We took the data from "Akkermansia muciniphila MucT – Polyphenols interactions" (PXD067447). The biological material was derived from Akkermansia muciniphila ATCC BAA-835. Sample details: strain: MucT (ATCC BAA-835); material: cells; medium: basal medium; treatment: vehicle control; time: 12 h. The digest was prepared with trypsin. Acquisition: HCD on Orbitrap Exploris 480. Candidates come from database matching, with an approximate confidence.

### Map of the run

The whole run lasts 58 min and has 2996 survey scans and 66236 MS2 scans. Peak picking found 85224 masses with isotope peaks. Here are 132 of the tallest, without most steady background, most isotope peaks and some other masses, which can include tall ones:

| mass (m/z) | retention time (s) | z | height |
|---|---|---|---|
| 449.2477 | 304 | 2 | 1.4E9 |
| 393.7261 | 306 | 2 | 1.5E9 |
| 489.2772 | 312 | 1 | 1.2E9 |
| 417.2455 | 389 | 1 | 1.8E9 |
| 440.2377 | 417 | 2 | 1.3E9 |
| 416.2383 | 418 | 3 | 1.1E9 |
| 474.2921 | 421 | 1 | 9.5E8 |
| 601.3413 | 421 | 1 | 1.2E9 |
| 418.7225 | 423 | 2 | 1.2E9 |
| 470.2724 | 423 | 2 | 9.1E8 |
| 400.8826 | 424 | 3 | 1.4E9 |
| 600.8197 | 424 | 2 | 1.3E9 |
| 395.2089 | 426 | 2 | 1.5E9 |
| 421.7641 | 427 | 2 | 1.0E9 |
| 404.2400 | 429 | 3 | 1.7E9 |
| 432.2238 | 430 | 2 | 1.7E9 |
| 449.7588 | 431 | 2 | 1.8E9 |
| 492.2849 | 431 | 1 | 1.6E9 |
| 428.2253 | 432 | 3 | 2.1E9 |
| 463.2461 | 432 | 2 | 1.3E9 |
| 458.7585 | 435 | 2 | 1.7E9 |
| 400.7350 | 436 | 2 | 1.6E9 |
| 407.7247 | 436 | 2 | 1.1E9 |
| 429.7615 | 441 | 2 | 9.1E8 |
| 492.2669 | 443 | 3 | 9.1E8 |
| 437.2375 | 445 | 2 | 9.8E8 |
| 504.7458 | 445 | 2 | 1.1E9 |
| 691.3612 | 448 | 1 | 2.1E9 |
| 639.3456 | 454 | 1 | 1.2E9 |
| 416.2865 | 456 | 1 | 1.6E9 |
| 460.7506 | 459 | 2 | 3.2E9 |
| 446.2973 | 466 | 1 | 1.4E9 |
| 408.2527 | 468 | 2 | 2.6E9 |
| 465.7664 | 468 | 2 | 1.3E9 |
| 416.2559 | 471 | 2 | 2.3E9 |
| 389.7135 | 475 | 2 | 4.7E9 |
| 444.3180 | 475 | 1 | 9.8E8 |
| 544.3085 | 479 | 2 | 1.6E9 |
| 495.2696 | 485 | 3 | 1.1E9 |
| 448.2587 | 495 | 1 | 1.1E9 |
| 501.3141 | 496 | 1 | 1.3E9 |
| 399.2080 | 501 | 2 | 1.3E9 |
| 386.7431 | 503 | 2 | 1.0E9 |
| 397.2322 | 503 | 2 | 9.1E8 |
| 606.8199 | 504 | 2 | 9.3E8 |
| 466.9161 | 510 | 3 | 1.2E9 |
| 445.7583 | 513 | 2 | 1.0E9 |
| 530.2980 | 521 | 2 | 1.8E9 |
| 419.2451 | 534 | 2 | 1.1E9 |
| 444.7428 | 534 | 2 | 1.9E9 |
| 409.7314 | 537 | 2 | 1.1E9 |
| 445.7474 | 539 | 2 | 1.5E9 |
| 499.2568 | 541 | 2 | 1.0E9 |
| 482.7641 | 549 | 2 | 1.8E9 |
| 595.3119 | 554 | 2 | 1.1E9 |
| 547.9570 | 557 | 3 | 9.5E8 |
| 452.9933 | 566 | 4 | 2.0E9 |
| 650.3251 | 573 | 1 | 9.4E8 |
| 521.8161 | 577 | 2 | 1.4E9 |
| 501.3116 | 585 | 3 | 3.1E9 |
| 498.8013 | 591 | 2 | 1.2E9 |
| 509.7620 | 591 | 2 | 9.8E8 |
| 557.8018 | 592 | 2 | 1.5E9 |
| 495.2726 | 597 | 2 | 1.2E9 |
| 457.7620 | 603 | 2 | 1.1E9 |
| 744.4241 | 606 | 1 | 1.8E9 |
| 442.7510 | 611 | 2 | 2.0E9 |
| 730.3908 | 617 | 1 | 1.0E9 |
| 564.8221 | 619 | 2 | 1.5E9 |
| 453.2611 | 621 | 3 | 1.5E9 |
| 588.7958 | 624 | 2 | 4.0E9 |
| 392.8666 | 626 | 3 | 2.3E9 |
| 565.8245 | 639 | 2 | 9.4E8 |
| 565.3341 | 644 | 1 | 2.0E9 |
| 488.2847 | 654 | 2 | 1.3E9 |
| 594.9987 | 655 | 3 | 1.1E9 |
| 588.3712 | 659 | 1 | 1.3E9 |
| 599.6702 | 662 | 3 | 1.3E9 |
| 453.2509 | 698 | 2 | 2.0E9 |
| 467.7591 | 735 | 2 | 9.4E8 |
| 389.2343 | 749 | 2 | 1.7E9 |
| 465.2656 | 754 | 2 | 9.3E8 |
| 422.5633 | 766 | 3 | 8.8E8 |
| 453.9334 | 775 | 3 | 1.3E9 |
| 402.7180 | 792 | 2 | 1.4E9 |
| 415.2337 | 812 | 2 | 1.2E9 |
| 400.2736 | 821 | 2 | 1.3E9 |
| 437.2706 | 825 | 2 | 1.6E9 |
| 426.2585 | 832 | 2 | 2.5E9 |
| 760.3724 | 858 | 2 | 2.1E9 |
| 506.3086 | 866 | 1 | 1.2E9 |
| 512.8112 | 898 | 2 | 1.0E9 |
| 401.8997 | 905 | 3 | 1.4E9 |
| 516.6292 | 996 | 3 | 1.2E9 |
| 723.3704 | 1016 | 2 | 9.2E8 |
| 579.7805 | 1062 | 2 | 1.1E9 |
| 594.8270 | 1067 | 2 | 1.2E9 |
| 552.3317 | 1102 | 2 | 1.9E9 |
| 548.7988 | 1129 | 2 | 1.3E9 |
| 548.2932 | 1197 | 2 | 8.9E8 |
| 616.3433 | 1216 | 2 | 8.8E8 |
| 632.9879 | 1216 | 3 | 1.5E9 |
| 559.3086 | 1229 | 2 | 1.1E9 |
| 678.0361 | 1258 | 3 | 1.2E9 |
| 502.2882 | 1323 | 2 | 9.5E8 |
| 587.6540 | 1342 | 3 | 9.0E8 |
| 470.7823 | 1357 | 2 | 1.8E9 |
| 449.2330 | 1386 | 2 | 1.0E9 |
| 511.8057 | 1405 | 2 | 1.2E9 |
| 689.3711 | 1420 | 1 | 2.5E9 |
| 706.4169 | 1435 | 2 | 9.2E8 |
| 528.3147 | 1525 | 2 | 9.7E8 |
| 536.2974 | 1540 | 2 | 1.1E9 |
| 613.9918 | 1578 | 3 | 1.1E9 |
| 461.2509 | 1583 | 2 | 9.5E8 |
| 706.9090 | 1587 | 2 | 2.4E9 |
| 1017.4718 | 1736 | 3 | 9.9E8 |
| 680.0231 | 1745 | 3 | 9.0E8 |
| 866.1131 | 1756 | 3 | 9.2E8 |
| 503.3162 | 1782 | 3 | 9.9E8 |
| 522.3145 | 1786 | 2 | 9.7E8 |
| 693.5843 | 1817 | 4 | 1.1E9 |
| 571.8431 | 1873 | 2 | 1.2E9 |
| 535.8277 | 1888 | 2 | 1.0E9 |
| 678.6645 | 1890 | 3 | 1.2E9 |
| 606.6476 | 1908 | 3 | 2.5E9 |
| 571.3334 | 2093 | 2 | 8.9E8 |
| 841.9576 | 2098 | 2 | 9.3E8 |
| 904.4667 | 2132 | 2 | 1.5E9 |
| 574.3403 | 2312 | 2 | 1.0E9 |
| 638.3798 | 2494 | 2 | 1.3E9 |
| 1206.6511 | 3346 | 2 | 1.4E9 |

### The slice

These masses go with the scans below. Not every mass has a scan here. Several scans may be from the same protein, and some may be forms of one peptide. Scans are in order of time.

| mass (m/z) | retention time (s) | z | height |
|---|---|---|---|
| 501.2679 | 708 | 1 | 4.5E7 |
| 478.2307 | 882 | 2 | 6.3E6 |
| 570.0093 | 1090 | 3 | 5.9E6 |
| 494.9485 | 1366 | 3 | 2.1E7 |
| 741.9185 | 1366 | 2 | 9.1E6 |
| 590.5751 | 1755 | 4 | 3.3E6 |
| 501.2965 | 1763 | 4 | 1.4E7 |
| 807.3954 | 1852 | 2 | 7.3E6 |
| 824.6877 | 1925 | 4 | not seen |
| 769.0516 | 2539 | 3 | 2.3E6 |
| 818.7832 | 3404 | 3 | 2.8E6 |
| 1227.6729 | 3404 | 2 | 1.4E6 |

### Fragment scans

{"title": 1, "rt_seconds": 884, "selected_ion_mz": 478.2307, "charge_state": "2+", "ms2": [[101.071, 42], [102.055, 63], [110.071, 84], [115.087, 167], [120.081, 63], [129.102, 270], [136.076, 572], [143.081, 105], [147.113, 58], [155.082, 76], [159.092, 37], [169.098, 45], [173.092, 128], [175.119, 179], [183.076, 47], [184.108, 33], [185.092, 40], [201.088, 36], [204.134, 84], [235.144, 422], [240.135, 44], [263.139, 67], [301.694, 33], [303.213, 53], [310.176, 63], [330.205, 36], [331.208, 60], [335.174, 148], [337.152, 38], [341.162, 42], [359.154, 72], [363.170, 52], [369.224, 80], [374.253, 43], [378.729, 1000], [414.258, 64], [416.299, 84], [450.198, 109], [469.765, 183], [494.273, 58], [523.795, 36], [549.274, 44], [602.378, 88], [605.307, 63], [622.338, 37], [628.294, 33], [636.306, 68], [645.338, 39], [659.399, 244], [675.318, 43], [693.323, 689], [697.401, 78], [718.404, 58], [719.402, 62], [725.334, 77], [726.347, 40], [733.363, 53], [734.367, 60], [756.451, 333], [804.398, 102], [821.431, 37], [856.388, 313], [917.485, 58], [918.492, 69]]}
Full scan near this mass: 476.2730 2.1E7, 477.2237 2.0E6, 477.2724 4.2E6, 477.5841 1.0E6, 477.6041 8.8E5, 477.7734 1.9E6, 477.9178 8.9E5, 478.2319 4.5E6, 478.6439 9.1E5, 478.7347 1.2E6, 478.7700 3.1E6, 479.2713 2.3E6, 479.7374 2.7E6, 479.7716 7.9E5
Peak assignments: {"147.113": "y1", "204.134": "y2", "335.174": "y3", "450.198": "y4", "549.274": "y5", "636.306": "y6", "693.323": "y7", "856.388": "y8", "263.139": "b2", "129.102": "y1-H2O", "675.318": "y7-H2O", "235.144": "a2", "359.154": "int(GSVD)", "136.076": "imm. Y"}
Interpretation: VYGSVDMGK - near certain, 99%
Protein: Uncharacterized protein (Amuc_1828, B2UN35)
Probably mixed in: EAPGWIKR [z=2] - y1 175.119, b2 201.088, y2 303.213, y3 416.299, y4 602.378, y5 659.399, y6 756.451

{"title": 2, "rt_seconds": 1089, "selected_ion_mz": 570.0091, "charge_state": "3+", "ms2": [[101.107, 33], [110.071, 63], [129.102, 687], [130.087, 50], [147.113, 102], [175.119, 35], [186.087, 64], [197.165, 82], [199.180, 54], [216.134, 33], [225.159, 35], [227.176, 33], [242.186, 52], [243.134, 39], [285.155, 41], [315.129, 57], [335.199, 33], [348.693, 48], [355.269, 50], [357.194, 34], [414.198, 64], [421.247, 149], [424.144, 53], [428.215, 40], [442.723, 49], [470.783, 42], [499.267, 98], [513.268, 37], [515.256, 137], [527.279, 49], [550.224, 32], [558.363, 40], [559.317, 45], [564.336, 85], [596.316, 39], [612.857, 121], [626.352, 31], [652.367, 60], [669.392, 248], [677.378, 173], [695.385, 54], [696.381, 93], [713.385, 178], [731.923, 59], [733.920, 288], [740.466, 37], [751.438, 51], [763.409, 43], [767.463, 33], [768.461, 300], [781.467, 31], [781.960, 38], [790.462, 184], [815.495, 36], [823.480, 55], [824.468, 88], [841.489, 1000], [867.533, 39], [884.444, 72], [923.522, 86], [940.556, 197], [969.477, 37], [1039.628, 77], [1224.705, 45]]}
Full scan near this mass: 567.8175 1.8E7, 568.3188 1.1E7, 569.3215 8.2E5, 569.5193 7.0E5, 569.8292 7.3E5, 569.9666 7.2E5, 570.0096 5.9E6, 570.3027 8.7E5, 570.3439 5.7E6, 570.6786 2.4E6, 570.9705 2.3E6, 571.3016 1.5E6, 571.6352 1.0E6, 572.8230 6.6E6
Peak assignments: {"147.113": "y1", "841.489": "y7", "421.247": "y7++", "940.556": "y8", "470.783": "y8++", "1039.628": "y9", "1224.705": "y11", "612.857": "y11++", "677.378": "y12++", "733.920": "y13++", "790.462": "y14++", "242.186": "b2", "355.269": "b3", "669.392": "b6", "335.199": "b6++", "768.461": "b7", "867.533": "b8", "731.923": "b13++", "129.102": "y1-H2O", "130.087": "y1-NH3", "823.480": "y7-H2O", "824.468": "y7-NH3", "923.522": "y8-NH3", "225.159": "b2-NH3", "652.367": "b6-NH3", "751.438": "b7-NH3", "101.107": "a1", "740.466": "a7", "564.336": "precursor-NH3+++", "186.087": "int(GQ)", "199.180": "int(LI-CO)", "227.176": "int(LI)", "243.134": "int(IE)", "285.155": "int(GQV)", "315.129": "int(EGQ)", "414.198": "int(EGQV)", "428.215": "int(IEGQ)", "596.316": "int(PERVN)", "695.385": "int(PERVNV)"}
Interpretation: KLIEGQVVPERVNVK - near certain, 99%
Protein: Uncharacterized protein (Amuc_1828, B2UN35)

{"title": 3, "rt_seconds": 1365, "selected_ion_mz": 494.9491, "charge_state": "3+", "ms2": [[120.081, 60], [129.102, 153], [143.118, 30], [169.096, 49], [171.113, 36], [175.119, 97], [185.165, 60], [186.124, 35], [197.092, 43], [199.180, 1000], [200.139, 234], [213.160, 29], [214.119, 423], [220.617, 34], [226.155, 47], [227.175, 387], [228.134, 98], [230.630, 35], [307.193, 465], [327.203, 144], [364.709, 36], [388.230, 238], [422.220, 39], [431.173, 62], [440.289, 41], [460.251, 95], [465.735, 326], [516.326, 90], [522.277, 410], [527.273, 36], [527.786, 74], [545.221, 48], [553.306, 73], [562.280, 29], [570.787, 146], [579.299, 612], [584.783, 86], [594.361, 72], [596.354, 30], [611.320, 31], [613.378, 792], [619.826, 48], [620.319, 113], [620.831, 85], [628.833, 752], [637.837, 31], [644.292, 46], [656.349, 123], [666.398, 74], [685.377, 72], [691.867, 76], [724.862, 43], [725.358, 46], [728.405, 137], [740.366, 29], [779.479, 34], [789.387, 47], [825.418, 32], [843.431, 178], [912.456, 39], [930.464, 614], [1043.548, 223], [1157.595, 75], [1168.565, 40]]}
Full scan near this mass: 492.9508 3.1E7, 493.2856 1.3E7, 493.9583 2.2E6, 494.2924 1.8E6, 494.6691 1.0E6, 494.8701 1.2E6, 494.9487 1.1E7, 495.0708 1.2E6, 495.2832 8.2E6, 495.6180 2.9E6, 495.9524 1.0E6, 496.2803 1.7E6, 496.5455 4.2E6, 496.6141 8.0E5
Peak assignments: {"175.119": "y1", "388.230": "y4", "516.326": "y5", "613.378": "y6", "307.193": "y6++", "728.405": "y7", "364.709": "y7++", "843.431": "y8", "422.220": "y8++", "930.464": "y9", "465.735": "y9++", "1043.548": "y10", "522.277": "y10++", "1157.595": "y11", "579.299": "y11++", "628.833": "y12++", "685.377": "y13++", "227.175": "b2", "440.289": "b4", "596.354": "y6-NH3", "825.418": "y8-H2O", "912.456": "y9-H2O", "570.787": "y11-NH3++", "619.826": "y12-H2O++", "620.319": "y12-NH3++", "199.180": "a2", "185.165": "int(IV-CO)", "186.124": "int(KG)", "200.139": "int(NL-CO)", "213.160": "int(IV)", "214.119": "int(VN)", "226.155": "int(PK)", "228.134": "int(NL)", "327.203": "int(IVN)"}
Interpretation: LIVNLSDDPKGGVR - near certain, 99%
Protein: Uncharacterized protein (Amuc_1828, B2UN35)

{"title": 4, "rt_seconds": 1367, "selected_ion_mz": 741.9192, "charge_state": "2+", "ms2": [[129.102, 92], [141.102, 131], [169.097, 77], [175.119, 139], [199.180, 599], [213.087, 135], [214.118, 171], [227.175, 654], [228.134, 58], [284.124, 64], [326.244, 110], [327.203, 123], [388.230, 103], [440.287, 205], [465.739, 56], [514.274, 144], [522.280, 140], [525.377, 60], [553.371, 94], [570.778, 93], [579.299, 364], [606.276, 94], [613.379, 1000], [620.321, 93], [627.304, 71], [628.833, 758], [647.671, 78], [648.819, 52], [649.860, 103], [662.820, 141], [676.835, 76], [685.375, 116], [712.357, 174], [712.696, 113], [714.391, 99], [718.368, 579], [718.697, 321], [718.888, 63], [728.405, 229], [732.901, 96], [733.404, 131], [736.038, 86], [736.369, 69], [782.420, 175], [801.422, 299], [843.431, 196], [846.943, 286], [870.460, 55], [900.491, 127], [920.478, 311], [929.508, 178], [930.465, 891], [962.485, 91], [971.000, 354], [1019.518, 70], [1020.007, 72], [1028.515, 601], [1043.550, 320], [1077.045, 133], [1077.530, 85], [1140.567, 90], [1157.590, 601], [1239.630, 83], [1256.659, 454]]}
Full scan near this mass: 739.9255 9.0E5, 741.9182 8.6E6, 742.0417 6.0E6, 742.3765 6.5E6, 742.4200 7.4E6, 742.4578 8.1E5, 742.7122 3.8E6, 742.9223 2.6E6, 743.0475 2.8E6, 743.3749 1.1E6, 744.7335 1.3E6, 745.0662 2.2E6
Same neutral mass as scan 3, at another charge and at about the same time. Recurring here: that scan's y9, y9++, y10, y10++, y11, y11++, y12++ and y13++.
Peak assignments: {"175.119": "y1", "388.230": "y4", "613.379": "y6", "728.405": "y7", "843.431": "y8", "930.465": "y9", "465.739": "y9++", "1043.550": "y10", "522.280": "y10++", "1157.590": "y11", "579.299": "y11++", "1256.659": "y12", "628.833": "y12++", "685.375": "y13++", "227.175": "b2", "326.244": "b3", "440.287": "b4", "553.371": "b5", "870.460": "b8", "1140.567": "y11-NH3", "1239.630": "y12-NH3", "620.321": "y12-NH3++", "199.180": "a2", "525.377": "a5", "733.404": "precursor-NH3++", "213.087": "int(DP)", "214.118": "int(VN)", "228.134": "int(NL)", "327.203": "int(IVN)"}
Interpretation: LIVNLSDDPKGGVR - near certain, 99%
Protein: Uncharacterized protein (Amuc_1828, B2UN35)
Probably mixed in: APDTFEQHRELVSSIGNAPR [z=3] - b2 169.097, b3 284.124, y5 514.274, y7 714.391, y8 801.422, y9 900.491

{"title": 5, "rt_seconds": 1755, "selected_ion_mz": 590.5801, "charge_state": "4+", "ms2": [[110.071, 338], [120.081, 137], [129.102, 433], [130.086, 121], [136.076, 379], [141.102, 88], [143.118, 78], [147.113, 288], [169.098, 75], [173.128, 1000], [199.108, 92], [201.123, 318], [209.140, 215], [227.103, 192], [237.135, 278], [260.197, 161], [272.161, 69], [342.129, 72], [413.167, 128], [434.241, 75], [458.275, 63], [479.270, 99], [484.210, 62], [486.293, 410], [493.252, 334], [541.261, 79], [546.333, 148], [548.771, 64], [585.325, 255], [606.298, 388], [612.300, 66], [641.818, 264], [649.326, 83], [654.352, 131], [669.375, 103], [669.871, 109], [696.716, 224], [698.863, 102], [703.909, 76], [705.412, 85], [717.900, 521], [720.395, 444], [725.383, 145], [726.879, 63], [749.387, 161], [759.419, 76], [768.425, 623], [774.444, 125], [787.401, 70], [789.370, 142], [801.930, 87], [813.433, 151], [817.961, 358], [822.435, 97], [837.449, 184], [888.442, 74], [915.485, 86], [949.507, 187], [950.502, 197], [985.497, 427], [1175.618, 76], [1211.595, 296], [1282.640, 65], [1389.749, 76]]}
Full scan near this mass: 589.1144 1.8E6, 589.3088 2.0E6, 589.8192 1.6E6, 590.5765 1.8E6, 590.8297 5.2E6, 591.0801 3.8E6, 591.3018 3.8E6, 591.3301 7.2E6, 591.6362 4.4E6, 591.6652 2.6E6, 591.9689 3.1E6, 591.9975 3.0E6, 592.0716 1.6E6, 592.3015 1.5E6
Peak assignments: {"147.113": "y1", "260.197": "y2", "486.293": "y4", "585.325": "y10++", "669.375": "y12++", "717.900": "y13++", "774.444": "y14++", "696.716": "y19+++", "720.395": "y20+++", "201.123": "b2", "272.161": "b3", "129.102": "y1-H2O", "130.086": "y1-NH3", "173.128": "a2", "342.129": "int(PED)", "413.167": "int(APED)", "541.261": "int(PEDAK)", "669.871": "y12++ 13C"}
Interpretation: SIAPEDAKLPPALEIRGDPELK - very likely, 90%
Protein: Uncharacterized protein (Amuc_1828, B2UN35)

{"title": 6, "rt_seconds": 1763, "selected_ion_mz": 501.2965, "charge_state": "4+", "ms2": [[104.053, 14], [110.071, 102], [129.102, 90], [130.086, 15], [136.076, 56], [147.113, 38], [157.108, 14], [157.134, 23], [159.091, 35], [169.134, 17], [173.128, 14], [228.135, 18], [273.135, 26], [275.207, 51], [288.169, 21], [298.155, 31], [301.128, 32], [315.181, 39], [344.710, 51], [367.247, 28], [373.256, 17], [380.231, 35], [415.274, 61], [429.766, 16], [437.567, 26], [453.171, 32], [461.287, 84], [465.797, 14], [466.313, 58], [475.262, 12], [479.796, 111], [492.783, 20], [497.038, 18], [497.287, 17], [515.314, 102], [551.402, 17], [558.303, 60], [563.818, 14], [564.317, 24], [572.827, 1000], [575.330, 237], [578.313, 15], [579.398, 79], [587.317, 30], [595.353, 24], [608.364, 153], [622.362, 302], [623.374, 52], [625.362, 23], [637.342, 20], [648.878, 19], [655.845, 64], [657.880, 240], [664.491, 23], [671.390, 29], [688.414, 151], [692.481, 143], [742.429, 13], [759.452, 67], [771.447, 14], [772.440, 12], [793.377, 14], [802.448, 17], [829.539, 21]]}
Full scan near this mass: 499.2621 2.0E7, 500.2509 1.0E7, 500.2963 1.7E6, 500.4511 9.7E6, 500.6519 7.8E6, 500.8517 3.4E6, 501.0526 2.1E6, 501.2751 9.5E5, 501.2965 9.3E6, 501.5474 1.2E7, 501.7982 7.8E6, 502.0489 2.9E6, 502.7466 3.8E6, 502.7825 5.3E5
Peak assignments: {"147.113": "y1", "275.207": "y2", "461.287": "y3", "575.330": "y4", "288.169": "y4++", "688.414": "y5", "344.710": "y5++", "759.452": "y6", "380.231": "y6++", "429.766": "y7++", "587.317": "y10++", "655.845": "y11++", "437.567": "y11+++", "475.262": "y12+++", "367.247": "b3", "466.313": "b4", "579.398": "b5", "692.481": "b6", "829.539": "b7", "415.274": "b7++", "479.796": "b8++", "515.314": "b9++", "572.827": "b10++", "622.362": "b11++", "657.880": "b12++", "771.447": "b14++", "129.102": "y1-H2O", "130.086": "y1-NH3", "558.303": "y4-NH3", "671.390": "y5-NH3", "742.429": "y6-NH3", "578.313": "y10-H2O++", "563.818": "b10-H2O++", "564.317": "b10-NH3++", "648.878": "b12-H2O++", "551.402": "a5", "664.491": "a6", "497.038": "precursor-NH3++++", "228.135": "int(LN)", "273.135": "int(NW-CO)", "301.128": "int(NW)", "315.181": "int(WK)", "453.171": "int(HEAD)", "110.071": "imm. H", "159.091": "imm. W", "497.287": "precursor-NH3++++ 13C"}
Interpretation: RPIVLLHEADVALNWKK - near certain, 99%
Protein: Uncharacterized protein (Amuc_1828, B2UN35)

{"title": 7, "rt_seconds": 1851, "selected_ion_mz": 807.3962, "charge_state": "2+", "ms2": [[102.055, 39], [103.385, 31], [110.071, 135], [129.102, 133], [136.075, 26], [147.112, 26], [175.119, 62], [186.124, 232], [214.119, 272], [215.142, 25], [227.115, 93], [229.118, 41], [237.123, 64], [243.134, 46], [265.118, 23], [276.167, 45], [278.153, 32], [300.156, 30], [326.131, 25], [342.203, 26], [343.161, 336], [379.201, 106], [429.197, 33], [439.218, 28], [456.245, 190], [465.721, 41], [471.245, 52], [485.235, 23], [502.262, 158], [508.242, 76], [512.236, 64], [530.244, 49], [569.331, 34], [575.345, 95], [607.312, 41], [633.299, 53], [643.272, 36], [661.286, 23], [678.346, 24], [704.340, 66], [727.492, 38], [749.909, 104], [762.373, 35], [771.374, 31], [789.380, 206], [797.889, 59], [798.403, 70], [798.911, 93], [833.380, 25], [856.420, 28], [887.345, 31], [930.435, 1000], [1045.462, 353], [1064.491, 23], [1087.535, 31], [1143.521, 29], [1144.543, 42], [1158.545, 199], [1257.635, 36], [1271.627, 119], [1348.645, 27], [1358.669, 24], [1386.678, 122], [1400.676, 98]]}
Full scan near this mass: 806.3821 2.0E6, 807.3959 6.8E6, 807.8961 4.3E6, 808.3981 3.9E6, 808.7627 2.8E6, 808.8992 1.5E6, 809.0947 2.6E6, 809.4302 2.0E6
Peak assignments: {"175.119": "y1", "276.167": "y2", "502.262": "y4", "633.299": "y5", "704.340": "y6", "833.380": "y7", "930.435": "y8", "465.721": "y8++", "1045.462": "y9", "1158.545": "y10", "1271.627": "y11", "1400.676": "y12", "214.119": "b2", "343.161": "b3", "456.245": "b4", "569.331": "b5", "485.235": "y4-NH3", "326.131": "b3-NH3", "439.218": "b4-NH3", "186.124": "a2", "229.118": "int(VE)", "243.134": "int(EL)", "342.203": "int(VEL)", "471.245": "int(ELLD)", "102.055": "imm. E"}
Interpretation: NVELLDPEAMPETR - near certain, 99%
Protein: Uncharacterized protein (Amuc_1828, B2UN35)

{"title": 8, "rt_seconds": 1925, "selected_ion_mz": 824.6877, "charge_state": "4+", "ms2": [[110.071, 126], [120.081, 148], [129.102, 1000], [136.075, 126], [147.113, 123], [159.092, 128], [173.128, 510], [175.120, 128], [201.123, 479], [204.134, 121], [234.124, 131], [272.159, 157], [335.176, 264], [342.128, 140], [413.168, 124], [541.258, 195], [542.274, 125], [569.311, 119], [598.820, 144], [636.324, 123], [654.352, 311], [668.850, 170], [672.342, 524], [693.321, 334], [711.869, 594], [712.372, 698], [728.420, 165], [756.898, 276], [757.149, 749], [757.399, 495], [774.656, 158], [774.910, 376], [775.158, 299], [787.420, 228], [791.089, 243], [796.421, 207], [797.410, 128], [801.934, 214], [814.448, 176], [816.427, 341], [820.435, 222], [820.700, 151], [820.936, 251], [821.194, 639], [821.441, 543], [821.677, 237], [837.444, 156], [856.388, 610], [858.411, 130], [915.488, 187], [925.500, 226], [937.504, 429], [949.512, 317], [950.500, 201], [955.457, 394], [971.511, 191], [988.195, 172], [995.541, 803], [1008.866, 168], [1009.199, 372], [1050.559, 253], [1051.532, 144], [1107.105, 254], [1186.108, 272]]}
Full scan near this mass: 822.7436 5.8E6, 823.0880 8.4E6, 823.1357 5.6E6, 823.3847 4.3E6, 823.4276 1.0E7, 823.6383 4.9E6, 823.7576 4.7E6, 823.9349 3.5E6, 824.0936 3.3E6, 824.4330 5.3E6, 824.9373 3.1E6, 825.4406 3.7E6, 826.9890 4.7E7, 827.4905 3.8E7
Against scan 5, this peptide measures about 936.43 Da heavier. Shared peaks include that scan's b2, b3 and y1. Moved by the same mass, divided by the ion's charge: that scan's y13++ to 1186.108 (y22++ here), y19+++ to 1008.866 (y28+++ here).
Peak assignments: {"147.113": "y1", "204.134": "y2", "335.176": "y3", "693.321": "y7", "856.388": "y8", "955.457": "y9", "542.274": "y10++", "598.820": "y11++", "711.869": "y13++", "1186.108": "y22++", "791.089": "y22+++", "1008.866": "y28+++", "756.898": "y28++++", "774.656": "y29++++", "201.123": "b2", "272.159": "b3", "925.500": "b9", "937.504": "b18++", "1050.559": "b20++", "1107.105": "b21++", "949.512": "b27+++", "129.102": "y1-H2O", "173.128": "a2", "820.435": "precursor-NH3++++", "342.128": "int(PED)", "413.168": "int(APED)", "541.258": "int(PEDAK)", "136.075": "imm. Y", "712.372": "y13++ 13C", "757.149": "y28++++ 13C", "757.399": "y28++++ 13C2", "774.910": "y29++++ 13C", "775.158": "y29++++ 13C2", "1009.199": "y28+++ 13C"}
Interpretation: SIAPEDAKLPPALEIRGDPELKVYGSVDMGK - very likely, 90%
Protein: Uncharacterized protein (Amuc_1828, B2UN35)

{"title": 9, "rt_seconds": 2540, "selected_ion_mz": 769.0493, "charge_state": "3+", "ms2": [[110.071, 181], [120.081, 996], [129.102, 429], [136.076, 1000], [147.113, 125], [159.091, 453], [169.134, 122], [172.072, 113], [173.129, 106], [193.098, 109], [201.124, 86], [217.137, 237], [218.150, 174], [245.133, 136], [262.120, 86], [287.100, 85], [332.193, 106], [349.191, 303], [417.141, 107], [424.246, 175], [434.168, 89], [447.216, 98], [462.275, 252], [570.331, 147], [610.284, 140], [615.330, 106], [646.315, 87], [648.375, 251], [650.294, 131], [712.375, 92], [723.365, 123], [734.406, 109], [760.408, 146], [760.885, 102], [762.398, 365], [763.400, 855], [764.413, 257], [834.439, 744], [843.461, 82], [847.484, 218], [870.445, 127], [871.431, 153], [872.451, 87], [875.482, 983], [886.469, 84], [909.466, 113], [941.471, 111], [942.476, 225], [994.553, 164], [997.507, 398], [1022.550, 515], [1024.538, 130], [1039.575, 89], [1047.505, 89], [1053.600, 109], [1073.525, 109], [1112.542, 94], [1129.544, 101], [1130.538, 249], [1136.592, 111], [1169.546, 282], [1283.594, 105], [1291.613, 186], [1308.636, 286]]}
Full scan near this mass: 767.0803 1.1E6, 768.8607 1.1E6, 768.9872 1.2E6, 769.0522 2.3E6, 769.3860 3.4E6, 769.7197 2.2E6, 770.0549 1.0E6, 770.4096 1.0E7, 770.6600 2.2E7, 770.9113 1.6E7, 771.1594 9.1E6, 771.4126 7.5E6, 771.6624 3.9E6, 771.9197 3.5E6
Peak assignments: {"147.113": "y1", "218.150": "y2", "349.191": "y3", "462.275": "y4", "648.375": "y6", "763.400": "y7", "834.439": "y8", "997.507": "y9", "1169.546": "y11", "1283.594": "y12", "245.133": "b2", "615.330": "b5", "762.398": "b6", "875.482": "b7", "1022.550": "b8", "1136.592": "b9", "1308.636": "b11", "129.102": "y1-H2O", "201.124": "y2-NH3", "1291.613": "b11-NH3", "646.315": "b11-NH3++", "217.137": "a2", "734.406": "a6", "847.484": "a7", "994.553": "a8", "172.072": "int(NG)", "262.120": "int(FN)", "287.100": "int(NGD)", "434.168": "int(FNGD)", "120.081": "imm. F", "136.076": "imm. Y"}
Interpretation: IMVRDFLFNGDYADSVIMAK - near certain, 99%
Protein: Uncharacterized protein (Amuc_1828, B2UN35)
Probably mixed in: GYWGMAFLYDQGK [z=2] - y3 332.193, y5 610.284, y6 723.365, y8 941.471

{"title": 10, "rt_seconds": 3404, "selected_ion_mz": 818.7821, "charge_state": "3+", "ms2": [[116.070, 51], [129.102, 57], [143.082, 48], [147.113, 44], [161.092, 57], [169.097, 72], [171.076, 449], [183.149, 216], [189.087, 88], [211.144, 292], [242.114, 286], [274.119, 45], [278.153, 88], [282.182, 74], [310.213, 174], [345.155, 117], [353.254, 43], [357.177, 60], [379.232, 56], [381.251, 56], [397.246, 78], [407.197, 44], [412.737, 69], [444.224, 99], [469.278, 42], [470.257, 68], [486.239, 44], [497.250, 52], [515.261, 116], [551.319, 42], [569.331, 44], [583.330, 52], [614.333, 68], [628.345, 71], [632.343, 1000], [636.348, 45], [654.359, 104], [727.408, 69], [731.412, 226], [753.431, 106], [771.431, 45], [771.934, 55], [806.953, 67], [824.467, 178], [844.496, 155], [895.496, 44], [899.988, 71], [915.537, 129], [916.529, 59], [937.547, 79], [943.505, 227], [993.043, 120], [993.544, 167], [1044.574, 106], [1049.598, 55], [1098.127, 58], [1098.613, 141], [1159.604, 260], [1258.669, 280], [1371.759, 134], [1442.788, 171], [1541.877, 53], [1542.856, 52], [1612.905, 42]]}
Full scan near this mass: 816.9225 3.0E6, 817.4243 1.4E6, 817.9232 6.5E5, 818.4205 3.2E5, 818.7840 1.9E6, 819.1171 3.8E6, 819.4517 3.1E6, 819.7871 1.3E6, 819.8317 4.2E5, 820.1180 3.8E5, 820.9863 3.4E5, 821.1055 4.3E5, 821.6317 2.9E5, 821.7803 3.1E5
Peak assignments: {"147.113": "y1", "278.153": "y2", "407.197": "y3", "632.343": "y5", "731.412": "y6", "844.496": "y7", "915.537": "y8", "1044.574": "y9", "1159.604": "y10", "1258.669": "y11", "1371.759": "y12", "1442.788": "y13", "1541.877": "y14", "771.431": "y14++", "1612.905": "y15", "806.953": "y15++", "899.988": "y16++", "943.505": "y17++", "993.043": "y18++", "189.087": "b2", "357.177": "b4", "470.257": "b5", "569.331": "b6", "129.102": "y1-H2O", "614.333": "y5-H2O", "171.076": "b2-H2O", "242.114": "b3-H2O", "551.319": "b6-H2O", "161.092": "a2", "169.097": "int(AP)", "183.149": "int(PL-CO)", "211.144": "int(PL)", "274.119": "int(SW)", "282.182": "int(APL)", "310.213": "int(PLV)", "345.155": "int(SWA)", "381.251": "int(APLV)", "397.246": "int(PLVS)", "444.224": "int(VSWA)", "486.239": "int(PKEM)", "654.359": "int(PLVSWA)", "771.934": "y14++ 13C", "993.544": "y18++ 13C"}
Interpretation: STAPLVSWAVAIVDEALVPKEMK - near certain, 99%
Protein: Uncharacterized protein (Amuc_1828, B2UN35)

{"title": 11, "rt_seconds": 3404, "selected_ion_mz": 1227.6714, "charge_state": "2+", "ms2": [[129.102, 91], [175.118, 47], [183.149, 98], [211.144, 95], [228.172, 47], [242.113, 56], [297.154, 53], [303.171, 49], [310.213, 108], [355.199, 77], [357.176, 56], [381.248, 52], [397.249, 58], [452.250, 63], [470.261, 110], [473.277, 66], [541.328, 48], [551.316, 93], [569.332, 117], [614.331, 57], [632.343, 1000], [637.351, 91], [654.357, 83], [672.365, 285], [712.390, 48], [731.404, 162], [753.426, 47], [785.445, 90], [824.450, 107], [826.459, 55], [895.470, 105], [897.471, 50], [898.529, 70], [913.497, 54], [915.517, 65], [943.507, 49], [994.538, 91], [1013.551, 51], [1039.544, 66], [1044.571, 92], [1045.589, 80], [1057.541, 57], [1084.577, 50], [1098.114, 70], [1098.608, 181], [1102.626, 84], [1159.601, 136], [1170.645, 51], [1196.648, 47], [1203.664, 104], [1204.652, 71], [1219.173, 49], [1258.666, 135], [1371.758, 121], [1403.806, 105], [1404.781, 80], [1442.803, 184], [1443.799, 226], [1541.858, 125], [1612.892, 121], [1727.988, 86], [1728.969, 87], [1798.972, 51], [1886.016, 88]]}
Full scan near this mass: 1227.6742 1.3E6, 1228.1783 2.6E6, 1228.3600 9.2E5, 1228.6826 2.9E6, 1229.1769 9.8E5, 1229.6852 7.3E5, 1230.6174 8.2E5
Same neutral mass as scan 10, in a different charge state and at about the same time. Shared peaks include that scan's y9, y10, y11, y12, y13, y14, y15 and y17++.
Peak assignments: {"632.343": "y5", "731.404": "y6", "915.517": "y8", "1044.571": "y9", "1159.601": "y10", "1258.666": "y11", "1371.758": "y12", "1442.803": "y13", "1541.858": "y14", "1612.892": "y15", "1798.972": "y16", "1886.016": "y17", "943.507": "y17++", "1098.114": "y20++", "357.176": "b4", "470.261": "b5", "569.332": "b6", "1196.648": "b12", "129.102": "y1-H2O", "614.331": "y5-H2O", "242.113": "b3-H2O", "452.250": "b5-H2O", "551.316": "b6-H2O", "895.470": "b9-H2O", "994.538": "b10-H2O", "1219.173": "precursor-NH3++", "183.149": "int(PL-CO)", "211.144": "int(PL)", "310.213": "int(PLV)", "355.199": "int(PKE)", "381.248": "int(APLV)", "654.357": "int(PLVSWA)", "1098.608": "y20++ 13C", "1443.799": "y13 13C"}
Interpretation: STAPLVSWAVAIVDEALVPKEMK - near certain, 99%
Protein: Uncharacterized protein (Amuc_1828, B2UN35)

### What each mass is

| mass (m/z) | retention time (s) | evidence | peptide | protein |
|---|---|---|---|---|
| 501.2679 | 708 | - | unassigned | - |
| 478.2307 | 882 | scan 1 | VYGSVDMGK | Uncharacterized protein (B2UN35) |
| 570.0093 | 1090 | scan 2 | KLIEGQVVPERVNVK | Uncharacterized protein (B2UN35) |
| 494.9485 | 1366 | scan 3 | LIVNLSDDPKGGVR | Uncharacterized protein (B2UN35) |
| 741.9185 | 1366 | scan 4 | LIVNLSDDPKGGVR | Uncharacterized protein (B2UN35) |
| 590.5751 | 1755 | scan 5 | SIAPEDAKLPPALEIRGDPELK | Uncharacterized protein (B2UN35) |
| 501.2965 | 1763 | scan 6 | RPIVLLHEADVALNWKK | Uncharacterized protein (B2UN35) |
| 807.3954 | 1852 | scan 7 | NVELLDPEAMPETR | Uncharacterized protein (B2UN35) |
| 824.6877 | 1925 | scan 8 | SIAPEDAKLPPALEIRGDPELKVYGSVDMGK | Uncharacterized protein (B2UN35) |
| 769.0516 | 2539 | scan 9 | IMVRDFLFNGDYADSVIMAK | Uncharacterized protein (B2UN35) |
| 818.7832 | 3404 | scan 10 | STAPLVSWAVAIVDEALVPKEMK | Uncharacterized protein (B2UN35) |
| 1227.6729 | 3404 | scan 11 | STAPLVSWAVAIVDEALVPKEMK | Uncharacterized protein (B2UN35) |

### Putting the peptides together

- Scans 1, 2, 3, 4, 5, 6, 7, 8, 9, 10 and 11: 9 peptides of Uncharacterized protein (Amuc_1828, B2UN35). These scans cover residues 69-113, 211-224, 239-258, 290-312 and 413-443 of its 1053 residues.